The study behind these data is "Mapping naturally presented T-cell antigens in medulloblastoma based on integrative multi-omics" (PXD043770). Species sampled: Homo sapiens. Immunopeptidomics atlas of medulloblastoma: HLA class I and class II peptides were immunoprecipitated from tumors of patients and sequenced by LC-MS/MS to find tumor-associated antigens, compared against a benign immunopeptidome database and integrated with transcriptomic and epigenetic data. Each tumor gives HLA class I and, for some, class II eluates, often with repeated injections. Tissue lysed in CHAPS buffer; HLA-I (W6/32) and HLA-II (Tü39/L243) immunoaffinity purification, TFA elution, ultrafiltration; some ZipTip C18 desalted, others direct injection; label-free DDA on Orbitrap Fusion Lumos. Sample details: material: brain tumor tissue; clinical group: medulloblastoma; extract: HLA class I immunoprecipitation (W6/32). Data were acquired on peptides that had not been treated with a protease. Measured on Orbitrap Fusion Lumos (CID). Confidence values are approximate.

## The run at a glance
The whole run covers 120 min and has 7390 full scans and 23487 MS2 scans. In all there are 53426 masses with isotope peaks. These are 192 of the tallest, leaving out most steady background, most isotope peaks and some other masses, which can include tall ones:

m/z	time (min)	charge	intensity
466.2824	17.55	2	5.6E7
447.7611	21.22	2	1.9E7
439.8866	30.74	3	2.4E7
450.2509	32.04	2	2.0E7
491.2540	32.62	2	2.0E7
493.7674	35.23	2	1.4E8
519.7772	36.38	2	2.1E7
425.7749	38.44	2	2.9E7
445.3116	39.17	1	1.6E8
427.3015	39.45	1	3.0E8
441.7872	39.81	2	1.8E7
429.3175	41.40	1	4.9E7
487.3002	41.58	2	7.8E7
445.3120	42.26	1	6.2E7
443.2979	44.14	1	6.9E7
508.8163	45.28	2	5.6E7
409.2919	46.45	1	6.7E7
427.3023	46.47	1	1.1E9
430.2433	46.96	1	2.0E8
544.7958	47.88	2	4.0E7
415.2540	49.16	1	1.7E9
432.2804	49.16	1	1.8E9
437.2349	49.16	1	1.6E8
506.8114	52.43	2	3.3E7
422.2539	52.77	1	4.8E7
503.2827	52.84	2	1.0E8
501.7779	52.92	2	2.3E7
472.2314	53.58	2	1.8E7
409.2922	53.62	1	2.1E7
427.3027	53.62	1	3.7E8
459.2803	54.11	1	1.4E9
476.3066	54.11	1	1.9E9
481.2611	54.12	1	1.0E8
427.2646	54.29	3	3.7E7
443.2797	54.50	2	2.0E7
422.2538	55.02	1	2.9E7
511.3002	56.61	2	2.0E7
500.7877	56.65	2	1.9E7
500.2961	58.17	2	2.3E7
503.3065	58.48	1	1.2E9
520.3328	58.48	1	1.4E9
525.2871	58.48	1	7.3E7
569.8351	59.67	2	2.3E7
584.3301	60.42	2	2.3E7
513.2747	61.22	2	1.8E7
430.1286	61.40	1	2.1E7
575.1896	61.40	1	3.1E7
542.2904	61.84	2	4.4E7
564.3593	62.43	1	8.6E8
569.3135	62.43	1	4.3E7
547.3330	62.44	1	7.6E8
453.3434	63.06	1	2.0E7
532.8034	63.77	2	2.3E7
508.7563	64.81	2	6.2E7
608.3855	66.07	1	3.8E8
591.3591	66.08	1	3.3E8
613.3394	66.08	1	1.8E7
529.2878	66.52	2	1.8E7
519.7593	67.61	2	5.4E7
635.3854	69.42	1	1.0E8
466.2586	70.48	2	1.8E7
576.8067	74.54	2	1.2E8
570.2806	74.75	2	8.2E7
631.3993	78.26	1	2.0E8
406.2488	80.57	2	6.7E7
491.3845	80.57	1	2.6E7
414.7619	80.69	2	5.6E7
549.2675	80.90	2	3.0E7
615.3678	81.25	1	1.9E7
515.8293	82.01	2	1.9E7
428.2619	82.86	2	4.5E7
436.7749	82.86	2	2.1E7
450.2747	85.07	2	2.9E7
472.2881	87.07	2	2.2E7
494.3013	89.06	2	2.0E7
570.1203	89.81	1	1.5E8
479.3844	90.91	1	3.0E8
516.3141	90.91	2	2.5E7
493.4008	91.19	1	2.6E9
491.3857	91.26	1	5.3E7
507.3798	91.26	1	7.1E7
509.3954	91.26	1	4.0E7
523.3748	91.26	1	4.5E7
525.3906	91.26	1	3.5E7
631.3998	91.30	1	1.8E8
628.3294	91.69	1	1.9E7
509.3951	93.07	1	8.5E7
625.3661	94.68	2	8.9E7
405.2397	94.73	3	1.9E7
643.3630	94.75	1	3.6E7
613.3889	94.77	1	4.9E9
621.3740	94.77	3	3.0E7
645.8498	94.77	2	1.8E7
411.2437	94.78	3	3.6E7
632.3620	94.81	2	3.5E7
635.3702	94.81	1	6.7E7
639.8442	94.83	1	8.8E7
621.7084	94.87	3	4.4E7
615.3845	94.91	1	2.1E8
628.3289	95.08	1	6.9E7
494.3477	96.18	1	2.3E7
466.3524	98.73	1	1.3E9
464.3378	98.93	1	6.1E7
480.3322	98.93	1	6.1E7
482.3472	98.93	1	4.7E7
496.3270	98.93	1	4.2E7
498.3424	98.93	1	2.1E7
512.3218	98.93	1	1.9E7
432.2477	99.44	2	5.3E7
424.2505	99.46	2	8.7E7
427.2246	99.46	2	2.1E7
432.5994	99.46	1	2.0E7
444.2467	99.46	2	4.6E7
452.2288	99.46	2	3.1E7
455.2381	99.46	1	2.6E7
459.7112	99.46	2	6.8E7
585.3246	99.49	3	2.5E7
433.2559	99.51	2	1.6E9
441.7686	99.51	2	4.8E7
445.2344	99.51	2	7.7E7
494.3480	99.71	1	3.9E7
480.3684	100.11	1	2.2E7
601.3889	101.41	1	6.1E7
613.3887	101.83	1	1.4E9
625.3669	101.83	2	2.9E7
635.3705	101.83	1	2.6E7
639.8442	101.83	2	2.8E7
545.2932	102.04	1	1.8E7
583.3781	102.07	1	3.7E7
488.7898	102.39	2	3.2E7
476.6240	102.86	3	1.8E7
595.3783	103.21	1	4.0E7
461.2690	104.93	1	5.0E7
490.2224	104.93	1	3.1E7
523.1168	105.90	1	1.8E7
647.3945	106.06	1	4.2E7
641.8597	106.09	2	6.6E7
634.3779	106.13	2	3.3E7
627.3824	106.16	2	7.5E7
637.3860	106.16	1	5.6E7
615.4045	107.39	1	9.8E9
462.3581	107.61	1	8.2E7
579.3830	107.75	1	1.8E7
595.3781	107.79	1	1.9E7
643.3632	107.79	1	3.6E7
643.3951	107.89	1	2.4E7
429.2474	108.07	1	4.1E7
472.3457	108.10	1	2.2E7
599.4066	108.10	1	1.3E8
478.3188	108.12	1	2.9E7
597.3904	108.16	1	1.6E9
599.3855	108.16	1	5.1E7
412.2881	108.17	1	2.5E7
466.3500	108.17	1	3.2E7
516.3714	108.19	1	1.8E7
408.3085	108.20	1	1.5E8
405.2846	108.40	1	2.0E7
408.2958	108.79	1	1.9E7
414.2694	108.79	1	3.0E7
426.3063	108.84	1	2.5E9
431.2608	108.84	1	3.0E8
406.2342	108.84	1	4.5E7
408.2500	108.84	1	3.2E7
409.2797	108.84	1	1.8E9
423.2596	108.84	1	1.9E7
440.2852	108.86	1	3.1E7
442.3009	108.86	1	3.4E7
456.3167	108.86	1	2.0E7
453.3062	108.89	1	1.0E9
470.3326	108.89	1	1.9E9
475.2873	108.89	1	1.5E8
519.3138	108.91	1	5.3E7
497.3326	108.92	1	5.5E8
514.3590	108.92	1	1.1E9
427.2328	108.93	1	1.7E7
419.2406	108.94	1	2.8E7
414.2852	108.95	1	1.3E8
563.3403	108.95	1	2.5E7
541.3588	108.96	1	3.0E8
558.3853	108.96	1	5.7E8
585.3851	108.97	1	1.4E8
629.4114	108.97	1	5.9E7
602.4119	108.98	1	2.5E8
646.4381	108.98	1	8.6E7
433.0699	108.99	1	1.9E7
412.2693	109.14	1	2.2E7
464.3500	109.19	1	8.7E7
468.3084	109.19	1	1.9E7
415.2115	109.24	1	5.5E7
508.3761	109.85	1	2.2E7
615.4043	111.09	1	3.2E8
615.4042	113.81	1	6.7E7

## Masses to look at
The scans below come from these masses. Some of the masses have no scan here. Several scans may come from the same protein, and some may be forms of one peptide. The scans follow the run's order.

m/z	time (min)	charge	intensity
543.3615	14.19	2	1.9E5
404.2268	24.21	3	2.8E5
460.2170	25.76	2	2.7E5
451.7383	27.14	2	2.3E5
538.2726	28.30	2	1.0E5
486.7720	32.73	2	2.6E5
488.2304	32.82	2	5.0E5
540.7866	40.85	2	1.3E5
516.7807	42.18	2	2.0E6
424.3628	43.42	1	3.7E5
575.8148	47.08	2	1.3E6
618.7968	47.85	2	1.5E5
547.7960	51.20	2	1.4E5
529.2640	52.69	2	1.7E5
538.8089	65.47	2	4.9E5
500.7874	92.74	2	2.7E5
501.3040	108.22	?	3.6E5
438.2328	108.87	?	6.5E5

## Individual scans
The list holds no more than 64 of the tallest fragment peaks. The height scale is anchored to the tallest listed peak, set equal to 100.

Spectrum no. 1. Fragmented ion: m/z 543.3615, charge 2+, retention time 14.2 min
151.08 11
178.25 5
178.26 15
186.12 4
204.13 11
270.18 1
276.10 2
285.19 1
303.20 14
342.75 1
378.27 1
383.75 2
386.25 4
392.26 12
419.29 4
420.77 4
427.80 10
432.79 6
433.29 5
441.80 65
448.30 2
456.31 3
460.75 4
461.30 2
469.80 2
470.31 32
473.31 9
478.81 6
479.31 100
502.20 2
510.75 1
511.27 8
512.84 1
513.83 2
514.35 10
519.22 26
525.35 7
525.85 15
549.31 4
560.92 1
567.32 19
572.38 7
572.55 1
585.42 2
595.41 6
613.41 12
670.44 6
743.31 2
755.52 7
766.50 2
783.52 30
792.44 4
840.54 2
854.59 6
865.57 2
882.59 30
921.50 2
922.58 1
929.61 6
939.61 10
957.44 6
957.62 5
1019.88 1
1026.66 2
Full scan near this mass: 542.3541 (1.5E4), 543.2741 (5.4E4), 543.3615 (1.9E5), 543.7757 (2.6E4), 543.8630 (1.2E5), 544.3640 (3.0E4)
Peak identities:
* 441.80 = b8^2+
* 470.31 = b9^2+
* 882.59 = b8
* 783.52 = b7
* 303.20 = y3
* 613.41 = b5
* 392.26 = b7^2+
* 204.13 = y2
* 939.61 = b9
* 514.35 = b4
* 473.31 = y5
* 572.38 = y6
* 929.61 = y9
* 854.59 = a8
* 670.44 = b6
* 432.79 = b8-18^2+
* 595.41 = b5-18
* 433.29 = b8-17^2+
* 386.25 = b3
* 186.12 = y2-18
* 461.30 = b9-18^2+
* 585.42 = a5
* 766.50 = b7-17
* 383.75 = b7-17^2+
* 922.58 = b9-17
* 270.18 = int(VGI)
* 285.19 = y3-18
Candidates, best first:
1. RTKKVGIVGK, 99%

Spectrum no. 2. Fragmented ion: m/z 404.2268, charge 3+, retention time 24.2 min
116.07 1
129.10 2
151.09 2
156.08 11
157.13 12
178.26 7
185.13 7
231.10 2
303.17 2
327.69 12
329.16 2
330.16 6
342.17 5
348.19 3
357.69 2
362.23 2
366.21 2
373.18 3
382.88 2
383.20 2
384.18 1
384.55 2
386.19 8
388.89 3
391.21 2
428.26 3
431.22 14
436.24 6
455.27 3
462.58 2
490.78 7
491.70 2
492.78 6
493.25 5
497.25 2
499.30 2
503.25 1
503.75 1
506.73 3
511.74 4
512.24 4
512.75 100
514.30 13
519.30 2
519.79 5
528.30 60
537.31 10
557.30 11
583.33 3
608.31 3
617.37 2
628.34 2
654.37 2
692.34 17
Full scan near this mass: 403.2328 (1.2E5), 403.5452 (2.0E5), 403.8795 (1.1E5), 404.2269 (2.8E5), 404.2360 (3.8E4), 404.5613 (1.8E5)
Peak identities:
* 528.30 = b10^2+
* 327.69 = y6^2+
* 156.08 = y1
* 557.30 = b5
* 492.78 = b9^2+
* 436.24 = b8^2+
* 519.79 = b10-17^2+
* 583.33 = y5
* 428.26 = b4
* 519.30 = b10-18^2+
* 628.34 = b6
* 654.37 = y6
Candidates, best first:
1. RIASEASRLAH, 99%

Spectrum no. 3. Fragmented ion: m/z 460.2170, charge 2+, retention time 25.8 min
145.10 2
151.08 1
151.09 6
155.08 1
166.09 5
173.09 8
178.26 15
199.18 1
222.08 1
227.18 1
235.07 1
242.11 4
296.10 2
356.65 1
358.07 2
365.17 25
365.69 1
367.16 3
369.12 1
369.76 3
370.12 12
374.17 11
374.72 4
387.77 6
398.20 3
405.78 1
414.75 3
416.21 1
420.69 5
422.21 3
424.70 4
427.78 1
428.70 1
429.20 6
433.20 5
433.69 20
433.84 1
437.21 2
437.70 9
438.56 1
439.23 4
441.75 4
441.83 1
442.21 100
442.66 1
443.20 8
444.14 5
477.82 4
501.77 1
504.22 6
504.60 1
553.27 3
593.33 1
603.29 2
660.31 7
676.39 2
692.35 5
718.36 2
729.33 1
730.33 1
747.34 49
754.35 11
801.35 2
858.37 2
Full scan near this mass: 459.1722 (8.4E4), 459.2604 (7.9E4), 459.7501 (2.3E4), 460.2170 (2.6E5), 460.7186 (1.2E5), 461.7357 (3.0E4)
Peak identities:
* 747.34 = y7
* 365.17 = y7-18^2+
* 754.35 = b8
* 374.17 = y7^2+
* 173.09 = b2
* 660.31 = y6
* 504.22 = y4
* 166.09 = y1
* 242.11 = b3-18
* 424.70 = y8^2+
* 398.20 = b5-18
* 367.16 = y3
* 553.27 = b6
* 145.10 = a2
* 603.29 = y5
* 729.33 = y7-18
* 416.21 = b5
* 155.08 = b2-18
Candidates, best first:
1. ATSGVHSNF, 99%

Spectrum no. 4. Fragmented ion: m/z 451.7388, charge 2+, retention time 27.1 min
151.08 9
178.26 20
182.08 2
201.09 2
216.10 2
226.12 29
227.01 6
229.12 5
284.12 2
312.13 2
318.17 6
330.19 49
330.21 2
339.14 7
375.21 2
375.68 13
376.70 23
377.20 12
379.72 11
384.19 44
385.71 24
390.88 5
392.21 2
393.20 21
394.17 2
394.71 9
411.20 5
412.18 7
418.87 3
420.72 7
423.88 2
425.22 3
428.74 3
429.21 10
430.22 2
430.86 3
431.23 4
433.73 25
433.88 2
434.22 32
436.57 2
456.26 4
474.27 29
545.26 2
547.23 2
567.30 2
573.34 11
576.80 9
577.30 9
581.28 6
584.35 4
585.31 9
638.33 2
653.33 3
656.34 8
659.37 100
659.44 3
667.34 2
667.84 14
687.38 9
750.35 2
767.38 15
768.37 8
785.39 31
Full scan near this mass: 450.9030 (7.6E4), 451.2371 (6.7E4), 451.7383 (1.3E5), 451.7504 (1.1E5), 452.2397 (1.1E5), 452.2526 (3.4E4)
Peak identities:
* 384.19 = b8-18^2+
* 785.39 = b8
* 474.27 = y4
* 385.71 = y7-18^2+
* 393.20 = b8^2+
* 767.38 = b8-18
* 573.34 = y5
* 429.21 = b5
* 585.31 = b6
* 394.71 = y7^2+
* 687.38 = y6
* 656.34 = b7
* 768.37 = b8-17
* 412.18 = b5-17
* 318.17 = y3
* 411.20 = b5-18
* 229.12 = y2-18
* 456.26 = y4-18
* 567.30 = b6-18
* 312.13 = b4-18
* 638.33 = b7-18
* 216.10 = b3
Candidates, best first:
1. GGTNVRAEV, 99%

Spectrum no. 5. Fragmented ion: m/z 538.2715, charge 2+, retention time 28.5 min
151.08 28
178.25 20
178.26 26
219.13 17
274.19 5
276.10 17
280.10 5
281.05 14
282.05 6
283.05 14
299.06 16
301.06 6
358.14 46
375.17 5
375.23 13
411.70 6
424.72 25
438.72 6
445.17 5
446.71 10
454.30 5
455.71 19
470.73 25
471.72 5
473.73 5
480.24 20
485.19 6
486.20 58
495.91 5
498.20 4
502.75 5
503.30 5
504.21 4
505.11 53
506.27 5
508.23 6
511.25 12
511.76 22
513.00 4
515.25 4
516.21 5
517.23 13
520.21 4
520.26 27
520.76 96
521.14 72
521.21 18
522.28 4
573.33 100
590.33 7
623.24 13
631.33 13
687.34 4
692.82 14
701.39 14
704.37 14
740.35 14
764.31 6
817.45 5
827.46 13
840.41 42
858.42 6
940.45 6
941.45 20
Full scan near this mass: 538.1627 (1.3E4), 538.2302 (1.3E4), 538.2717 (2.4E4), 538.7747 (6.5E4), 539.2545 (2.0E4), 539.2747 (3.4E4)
Peak identities:
* 470.73 = b8-18^2+
* 704.37 = y6
* 590.33 = y5
* 940.45 = b8-18
* 503.30 = y4
* 274.19 = y2
* 817.45 = y7
* 687.34 = y6-17
Candidates, best first:
1. EELNSTQRV, 90%

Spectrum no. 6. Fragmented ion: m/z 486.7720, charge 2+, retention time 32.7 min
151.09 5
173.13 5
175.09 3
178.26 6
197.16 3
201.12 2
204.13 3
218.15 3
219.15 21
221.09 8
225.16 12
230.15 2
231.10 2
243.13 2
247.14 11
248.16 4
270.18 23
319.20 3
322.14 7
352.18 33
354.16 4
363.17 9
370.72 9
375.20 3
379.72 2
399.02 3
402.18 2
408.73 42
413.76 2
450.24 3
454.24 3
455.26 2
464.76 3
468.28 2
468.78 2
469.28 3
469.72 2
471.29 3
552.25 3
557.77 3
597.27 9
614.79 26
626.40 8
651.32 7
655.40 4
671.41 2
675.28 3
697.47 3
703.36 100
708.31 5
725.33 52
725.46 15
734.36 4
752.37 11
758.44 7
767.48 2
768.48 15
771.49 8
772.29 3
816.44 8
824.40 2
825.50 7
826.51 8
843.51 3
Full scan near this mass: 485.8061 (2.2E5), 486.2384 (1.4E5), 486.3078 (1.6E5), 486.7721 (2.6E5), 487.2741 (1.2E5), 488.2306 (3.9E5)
Peak identities:
* 703.36 = y7
* 408.73 = y8^2+
* 352.18 = y7^2+
* 270.18 = b3
* 816.44 = y8
* 248.16 = y2
* 319.20 = y3
* 230.15 = y2-18
Candidates, best first:
1. GVLPASEATK, 90%
Likely interfering peptide: FVQM[Oxidation]MTAK, charge 2, m/z 486.24; its peaks: y2 218.15, b2 247.14, b3 375.20, y4 450.24, y5 597.27, y6 725.33, y7 824.40

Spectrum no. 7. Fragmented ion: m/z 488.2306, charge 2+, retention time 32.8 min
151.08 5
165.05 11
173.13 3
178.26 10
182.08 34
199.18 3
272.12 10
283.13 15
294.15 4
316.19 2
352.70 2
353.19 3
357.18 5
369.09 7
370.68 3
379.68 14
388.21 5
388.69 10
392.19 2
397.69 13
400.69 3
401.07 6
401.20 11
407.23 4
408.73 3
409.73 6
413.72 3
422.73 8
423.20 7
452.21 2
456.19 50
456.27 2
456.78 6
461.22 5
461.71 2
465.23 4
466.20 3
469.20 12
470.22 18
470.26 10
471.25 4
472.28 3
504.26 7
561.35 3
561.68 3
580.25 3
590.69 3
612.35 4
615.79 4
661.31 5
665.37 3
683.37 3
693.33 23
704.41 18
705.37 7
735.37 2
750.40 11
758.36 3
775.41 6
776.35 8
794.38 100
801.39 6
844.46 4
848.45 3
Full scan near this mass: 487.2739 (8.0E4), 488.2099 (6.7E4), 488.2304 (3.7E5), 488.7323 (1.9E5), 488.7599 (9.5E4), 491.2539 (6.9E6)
Peak identities:
* 794.38 = b8
* 182.08 = y1
* 693.33 = b7
* 283.13 = y2
* 397.69 = b8^2+
* 401.20 = y7^2+
* 388.69 = b8-18^2+
* 801.39 = y7
* 466.20 = b5
* 580.25 = b6
* 392.19 = y7-18^2+
Candidates, best first:
1. SSGPHNLTY, 99%

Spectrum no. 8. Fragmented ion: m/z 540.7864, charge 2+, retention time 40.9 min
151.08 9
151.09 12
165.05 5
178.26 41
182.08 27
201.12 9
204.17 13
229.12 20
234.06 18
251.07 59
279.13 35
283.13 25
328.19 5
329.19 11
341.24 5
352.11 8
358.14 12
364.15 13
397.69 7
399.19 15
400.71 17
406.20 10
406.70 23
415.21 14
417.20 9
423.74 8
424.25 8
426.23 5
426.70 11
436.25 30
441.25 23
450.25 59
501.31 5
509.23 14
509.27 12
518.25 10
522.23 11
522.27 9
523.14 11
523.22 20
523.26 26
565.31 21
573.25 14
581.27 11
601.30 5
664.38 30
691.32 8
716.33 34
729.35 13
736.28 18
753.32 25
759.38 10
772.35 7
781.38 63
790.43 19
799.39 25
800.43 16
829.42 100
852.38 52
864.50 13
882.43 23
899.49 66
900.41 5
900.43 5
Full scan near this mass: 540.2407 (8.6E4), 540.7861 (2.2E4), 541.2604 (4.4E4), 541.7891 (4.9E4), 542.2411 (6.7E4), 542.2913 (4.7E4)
Peak identities:
* 899.49 = b8
* 450.25 = b8^2+
* 664.38 = y5
* 182.08 = y1
* 441.25 = b8-18^2+
* 565.31 = y4
* 400.71 = b7^2+
* 800.43 = b7
* 399.19 = b4-18
* 864.50 = y7
* 417.20 = b4
* 424.25 = y7-18^2+ iso1
* 423.74 = y7-18^2+
Candidates, best first:
1. SETVVQRVY, 99%

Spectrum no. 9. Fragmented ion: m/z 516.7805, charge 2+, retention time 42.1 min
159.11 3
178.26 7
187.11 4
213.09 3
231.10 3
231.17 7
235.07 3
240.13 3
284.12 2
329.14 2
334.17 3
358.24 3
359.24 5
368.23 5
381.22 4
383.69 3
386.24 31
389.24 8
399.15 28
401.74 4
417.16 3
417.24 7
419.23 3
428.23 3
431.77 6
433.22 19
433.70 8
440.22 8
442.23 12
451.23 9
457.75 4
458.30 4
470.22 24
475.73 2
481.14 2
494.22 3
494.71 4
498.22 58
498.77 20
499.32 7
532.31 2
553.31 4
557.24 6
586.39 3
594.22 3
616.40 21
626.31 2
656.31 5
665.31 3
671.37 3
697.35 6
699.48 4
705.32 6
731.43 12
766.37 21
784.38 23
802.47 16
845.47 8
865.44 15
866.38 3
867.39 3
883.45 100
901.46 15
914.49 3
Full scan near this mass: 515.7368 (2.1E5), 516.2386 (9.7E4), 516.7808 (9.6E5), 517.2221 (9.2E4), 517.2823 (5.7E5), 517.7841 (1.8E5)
Peak identities:
* 883.45 = b9-18
* 498.22 = b5-18
* 386.24 = int(VKAS)
* 399.15 = b4-18
* 784.38 = b8-18
* 616.40 = y6
* 802.47 = y8
* 901.46 = b9
* 442.23 = b9-18^2+
* 731.43 = y7
* 451.23 = b9^2+
* 389.24 = y4
* 499.32 = y5-18
* 231.17 = y2
* 697.35 = b7-18
* 401.74 = y8^2+
* 187.11 = int(SV)
* 159.11 = int(SV-28)
* 231.10 = b2
* 213.09 = b2-18
* 417.16 = b4
* 284.12 = b3-18
* 626.31 = b6-18
Candidates, best first:
1. ETADVKASVL, 99%

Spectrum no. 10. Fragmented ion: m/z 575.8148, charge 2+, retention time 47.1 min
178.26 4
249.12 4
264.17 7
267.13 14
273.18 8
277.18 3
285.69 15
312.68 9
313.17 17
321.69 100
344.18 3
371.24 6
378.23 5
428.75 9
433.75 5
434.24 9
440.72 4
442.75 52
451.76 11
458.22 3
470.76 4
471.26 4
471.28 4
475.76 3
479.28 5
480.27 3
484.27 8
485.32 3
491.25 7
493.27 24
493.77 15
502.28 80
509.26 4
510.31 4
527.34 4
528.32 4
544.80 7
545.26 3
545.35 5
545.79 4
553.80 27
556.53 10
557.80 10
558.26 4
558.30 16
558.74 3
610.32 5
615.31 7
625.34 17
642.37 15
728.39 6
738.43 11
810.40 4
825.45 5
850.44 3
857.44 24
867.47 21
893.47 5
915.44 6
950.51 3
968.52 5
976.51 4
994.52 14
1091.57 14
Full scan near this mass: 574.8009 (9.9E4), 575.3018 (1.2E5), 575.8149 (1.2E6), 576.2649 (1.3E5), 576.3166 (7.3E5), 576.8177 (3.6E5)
Peak identities:
* 321.69 = b5^2+
* 442.75 = b7^2+
* 493.27 = b8^2+
* 867.47 = b7-17
* 625.34 = b5-17
* 313.17 = b5-17^2+
* 642.37 = b5
* 994.52 = y8
* 267.13 = y2
* 738.43 = b6-17
* 434.24 = b7-17^2+
* 312.68 = b5-18^2+
* 484.27 = b8-18^2+
* 491.25 = y4-18
* 264.17 = b4^2+
* 371.24 = b3
* 433.75 = b7-18^2+
* 378.23 = b6^2+
* 893.47 = y7
* 968.52 = b8-17
* 509.26 = y4
* 976.51 = y8-18
* 527.34 = b4
* 510.31 = b4-17
* 249.12 = y2-18
* 344.18 = int(IET)
Candidates, best first:
1. RTLRDIETF, 99%

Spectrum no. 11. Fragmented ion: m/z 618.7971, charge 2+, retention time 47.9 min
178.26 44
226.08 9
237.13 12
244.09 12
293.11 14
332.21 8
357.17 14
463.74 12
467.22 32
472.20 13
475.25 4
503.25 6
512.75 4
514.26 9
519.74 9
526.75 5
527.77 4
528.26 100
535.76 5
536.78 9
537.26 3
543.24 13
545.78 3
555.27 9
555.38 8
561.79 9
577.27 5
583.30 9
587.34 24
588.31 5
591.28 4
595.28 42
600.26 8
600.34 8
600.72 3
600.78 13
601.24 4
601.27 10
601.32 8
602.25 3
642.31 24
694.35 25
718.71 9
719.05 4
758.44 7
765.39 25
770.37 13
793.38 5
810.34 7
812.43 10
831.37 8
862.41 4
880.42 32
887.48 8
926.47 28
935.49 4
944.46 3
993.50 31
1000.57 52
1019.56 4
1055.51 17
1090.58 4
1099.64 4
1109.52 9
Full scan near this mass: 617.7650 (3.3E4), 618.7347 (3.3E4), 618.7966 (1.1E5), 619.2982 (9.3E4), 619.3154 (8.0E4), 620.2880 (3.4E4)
Peak identities:
* 528.26 = b9^2+
* 595.28 = y4
* 467.22 = y3
* 880.42 = y7
* 993.50 = y8
* 926.47 = b8
* 765.39 = y6
* 694.35 = y5
* 642.31 = b6
* 1055.51 = b9
* 357.17 = b3
* 293.11 = y2-18
* 543.24 = b5
* 770.37 = b7
* 472.20 = b4
* 463.74 = b8^2+
* 244.09 = b2
* 226.08 = b2-18
* 519.74 = b9-17^2+
* 577.27 = y4-18
Candidates, best first:
1. NELDAVQREY, 99%

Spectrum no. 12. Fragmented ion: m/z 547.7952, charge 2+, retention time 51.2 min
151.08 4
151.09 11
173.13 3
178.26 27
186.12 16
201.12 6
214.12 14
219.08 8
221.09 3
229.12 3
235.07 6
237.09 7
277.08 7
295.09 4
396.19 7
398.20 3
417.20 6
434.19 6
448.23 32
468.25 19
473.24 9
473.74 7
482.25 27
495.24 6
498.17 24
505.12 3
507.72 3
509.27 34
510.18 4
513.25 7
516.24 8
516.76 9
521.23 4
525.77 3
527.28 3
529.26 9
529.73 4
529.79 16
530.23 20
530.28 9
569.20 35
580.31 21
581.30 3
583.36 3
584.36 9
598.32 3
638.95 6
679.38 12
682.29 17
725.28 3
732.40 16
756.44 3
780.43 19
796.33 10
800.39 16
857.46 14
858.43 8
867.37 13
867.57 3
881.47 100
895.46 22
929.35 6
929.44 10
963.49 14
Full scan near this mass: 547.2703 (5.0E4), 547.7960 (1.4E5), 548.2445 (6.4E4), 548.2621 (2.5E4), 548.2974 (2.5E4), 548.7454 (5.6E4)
Peak identities:
* 881.47 = y7
* 482.25 = b8^2+
* 580.31 = y4
* 780.43 = y6
* 186.12 = a2
* 214.12 = b2
* 963.49 = b8
* 679.38 = y5
* 473.24 = b8-18^2+
* 473.74 = b8-17^2+
* 398.20 = b4-18
Candidates, best first:
1. NVTTVREYL, 99%

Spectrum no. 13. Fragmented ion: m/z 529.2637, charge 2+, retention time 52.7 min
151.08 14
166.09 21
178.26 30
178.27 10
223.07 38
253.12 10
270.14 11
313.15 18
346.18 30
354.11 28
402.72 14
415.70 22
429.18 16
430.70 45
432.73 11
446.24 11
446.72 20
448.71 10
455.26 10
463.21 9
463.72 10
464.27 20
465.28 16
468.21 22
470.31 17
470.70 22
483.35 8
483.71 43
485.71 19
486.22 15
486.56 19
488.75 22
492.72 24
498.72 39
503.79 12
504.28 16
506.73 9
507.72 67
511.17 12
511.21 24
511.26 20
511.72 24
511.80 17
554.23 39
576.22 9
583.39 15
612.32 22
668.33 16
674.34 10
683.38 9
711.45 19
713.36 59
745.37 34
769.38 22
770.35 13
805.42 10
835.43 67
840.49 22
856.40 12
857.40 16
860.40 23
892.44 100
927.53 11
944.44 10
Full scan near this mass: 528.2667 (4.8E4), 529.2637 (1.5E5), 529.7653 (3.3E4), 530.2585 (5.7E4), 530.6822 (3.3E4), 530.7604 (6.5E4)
Peak identities:
* 892.44 = b8
* 745.37 = b7
* 166.09 = y1
* 446.72 = b8^2+
* 313.15 = y2
* 857.40 = y7
* 463.72 = y8-18^2+
* 674.34 = b6
* 944.44 = y8
Candidates, best first:
1. ISKTDEAFF, 98%

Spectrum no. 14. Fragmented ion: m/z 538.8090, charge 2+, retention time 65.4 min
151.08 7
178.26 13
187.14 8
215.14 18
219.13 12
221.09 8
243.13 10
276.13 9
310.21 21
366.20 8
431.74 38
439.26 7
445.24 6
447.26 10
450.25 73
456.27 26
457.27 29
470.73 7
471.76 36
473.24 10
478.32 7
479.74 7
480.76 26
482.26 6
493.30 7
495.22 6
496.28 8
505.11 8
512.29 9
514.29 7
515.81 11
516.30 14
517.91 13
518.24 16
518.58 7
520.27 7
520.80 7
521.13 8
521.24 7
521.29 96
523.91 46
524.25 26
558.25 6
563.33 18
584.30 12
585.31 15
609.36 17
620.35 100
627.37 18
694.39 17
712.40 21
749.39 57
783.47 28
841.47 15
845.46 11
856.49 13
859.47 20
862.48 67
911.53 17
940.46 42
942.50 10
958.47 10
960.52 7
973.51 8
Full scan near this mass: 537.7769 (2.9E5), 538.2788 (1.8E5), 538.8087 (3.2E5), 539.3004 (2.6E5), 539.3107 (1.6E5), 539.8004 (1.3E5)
Peak identities:
* 620.35 = y5
* 450.25 = y3
* 862.48 = y7
* 749.39 = y6
* 431.74 = y7^2+
* 457.27 = b4
* 783.47 = b7
* 456.27 = b8^2+
* 310.21 = b3-18
* 563.33 = y4
* 627.37 = b6
* 215.14 = b2
* 609.36 = b6-18
* 911.53 = b8
* 845.46 = y7-17
* 447.26 = b8-18^2+
* 243.13 = int(LE)
* 276.13 = y2-18
* 496.28 = b5-18
* 187.14 = a2
* 514.29 = b5
* 439.26 = b4-18
* 482.26 = y8^2+
Candidates, best first:
1. LTLEGIRQF, 99%

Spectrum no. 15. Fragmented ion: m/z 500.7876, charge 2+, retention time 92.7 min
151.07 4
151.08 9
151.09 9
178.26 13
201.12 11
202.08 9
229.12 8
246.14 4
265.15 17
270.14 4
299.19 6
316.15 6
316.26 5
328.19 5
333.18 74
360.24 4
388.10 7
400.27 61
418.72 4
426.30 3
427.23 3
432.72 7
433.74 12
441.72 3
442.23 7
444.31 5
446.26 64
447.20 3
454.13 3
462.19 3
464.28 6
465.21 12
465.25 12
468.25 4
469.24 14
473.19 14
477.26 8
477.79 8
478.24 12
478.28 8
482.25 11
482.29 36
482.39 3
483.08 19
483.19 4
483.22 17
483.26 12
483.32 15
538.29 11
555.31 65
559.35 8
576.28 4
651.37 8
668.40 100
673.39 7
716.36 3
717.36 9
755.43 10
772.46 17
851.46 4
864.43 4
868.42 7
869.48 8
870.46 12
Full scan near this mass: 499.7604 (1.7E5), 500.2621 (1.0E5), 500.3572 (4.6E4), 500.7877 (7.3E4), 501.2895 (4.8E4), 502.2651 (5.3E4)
Peak identities:
* 668.40 = b6
* 333.18 = y3
* 555.31 = b5
* 446.26 = y4
* 772.46 = y7
* 201.12 = a2
* 538.29 = b5-17
* 755.43 = b7
* 202.08 = int(SN)
* 559.35 = y5
* 229.12 = b2
* 651.37 = b6-17
* 673.39 = y6
* 442.23 = b4
* 316.15 = y3-17
* 328.19 = b3
* 246.14 = y2
* 851.46 = b8-18
Candidates, best first:
1. DIVNIISNI, 99%

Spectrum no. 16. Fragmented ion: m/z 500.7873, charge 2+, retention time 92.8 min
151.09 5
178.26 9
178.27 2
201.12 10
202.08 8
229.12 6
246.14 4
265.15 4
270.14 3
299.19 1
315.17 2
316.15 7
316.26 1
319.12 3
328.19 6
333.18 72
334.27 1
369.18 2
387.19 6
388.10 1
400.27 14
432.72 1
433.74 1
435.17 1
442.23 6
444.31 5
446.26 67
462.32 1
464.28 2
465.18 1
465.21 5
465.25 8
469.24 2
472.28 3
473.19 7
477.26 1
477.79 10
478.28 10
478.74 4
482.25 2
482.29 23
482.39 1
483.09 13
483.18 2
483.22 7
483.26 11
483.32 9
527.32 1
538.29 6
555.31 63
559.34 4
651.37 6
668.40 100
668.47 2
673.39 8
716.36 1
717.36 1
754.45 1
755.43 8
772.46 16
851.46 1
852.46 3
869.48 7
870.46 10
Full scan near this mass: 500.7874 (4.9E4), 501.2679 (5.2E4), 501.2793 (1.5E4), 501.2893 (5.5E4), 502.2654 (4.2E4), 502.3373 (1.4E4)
The same precursor as scan 15 and at about the same time. The peaks in common include that scan's b6, b7, y2, y3, y4, y5, y6 and y7.
Peak identities:
* 668.40 = b6
* 333.18 = y3
* 446.26 = y4
* 555.31 = b5
* 772.46 = y7
* 201.12 = a2
* 755.43 = b7
* 673.39 = y6
* 202.08 = int(SN)
* 869.48 = b8
* 316.15 = y3-17
* 442.23 = b4
* 229.12 = b2
* 651.37 = b6-17
* 538.29 = b5-17
* 328.19 = b3
* 559.34 = y5
* 246.14 = y2
* 315.17 = y3-18
* 527.32 = a5
* 851.46 = b8-18
* 754.45 = y7-18
Candidates, best first:
1. DIVNIISNI, 99%

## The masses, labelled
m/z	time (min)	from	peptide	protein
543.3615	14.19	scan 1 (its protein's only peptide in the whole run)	RTKKVGIVGK	RPL37A (rests on one peptide)
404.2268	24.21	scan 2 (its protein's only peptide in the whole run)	RIASEASRLAH	H2BC13 (or a close relative) (rests on one peptide)
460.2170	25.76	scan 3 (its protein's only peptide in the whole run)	ATSGVHSNF	ZNF746 (rests on one peptide)
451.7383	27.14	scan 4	GGTNVRAEV	EIF4A1
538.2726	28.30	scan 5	EELNSTQRV	HEATR1
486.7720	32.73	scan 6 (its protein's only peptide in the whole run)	GVLPASEATK	CD163L1 (rests on one peptide)
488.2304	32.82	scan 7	SSGPHNLTY	KCTD20
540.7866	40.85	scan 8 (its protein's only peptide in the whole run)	SETVVQRVY	COL26A1 (rests on one peptide)
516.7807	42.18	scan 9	ETADVKASVL	NUP93
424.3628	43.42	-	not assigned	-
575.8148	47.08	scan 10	RTLRDIETF	EIF4A1
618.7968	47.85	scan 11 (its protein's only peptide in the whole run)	NELDAVQREY	NDC80 (rests on one peptide)
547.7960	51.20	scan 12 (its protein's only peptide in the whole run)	NVTTVREYL	WAPL (rests on one peptide)
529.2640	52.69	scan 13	ISKTDEAFF	HEATR1
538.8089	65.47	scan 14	LTLEGIRQF	EIF4A1
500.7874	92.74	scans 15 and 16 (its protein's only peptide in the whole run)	DIVNIISNI	COLEC12 (rests on one peptide)
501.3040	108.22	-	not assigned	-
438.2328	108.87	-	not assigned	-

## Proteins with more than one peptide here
- Scans 4, 10 and 14: 3 peptides of Eukaryotic initiation factor 4A-I (EIF4A1, P60842). These scans cover residues 136-144, 241-249 and 382-390 of its 406 residues.
- Scans 5 and 13: 2 peptides of HEAT repeat-containing protein 1 (HEATR1, Q9H583). These scans cover residues 773-781 and 1971-1979 of its 2144 residues.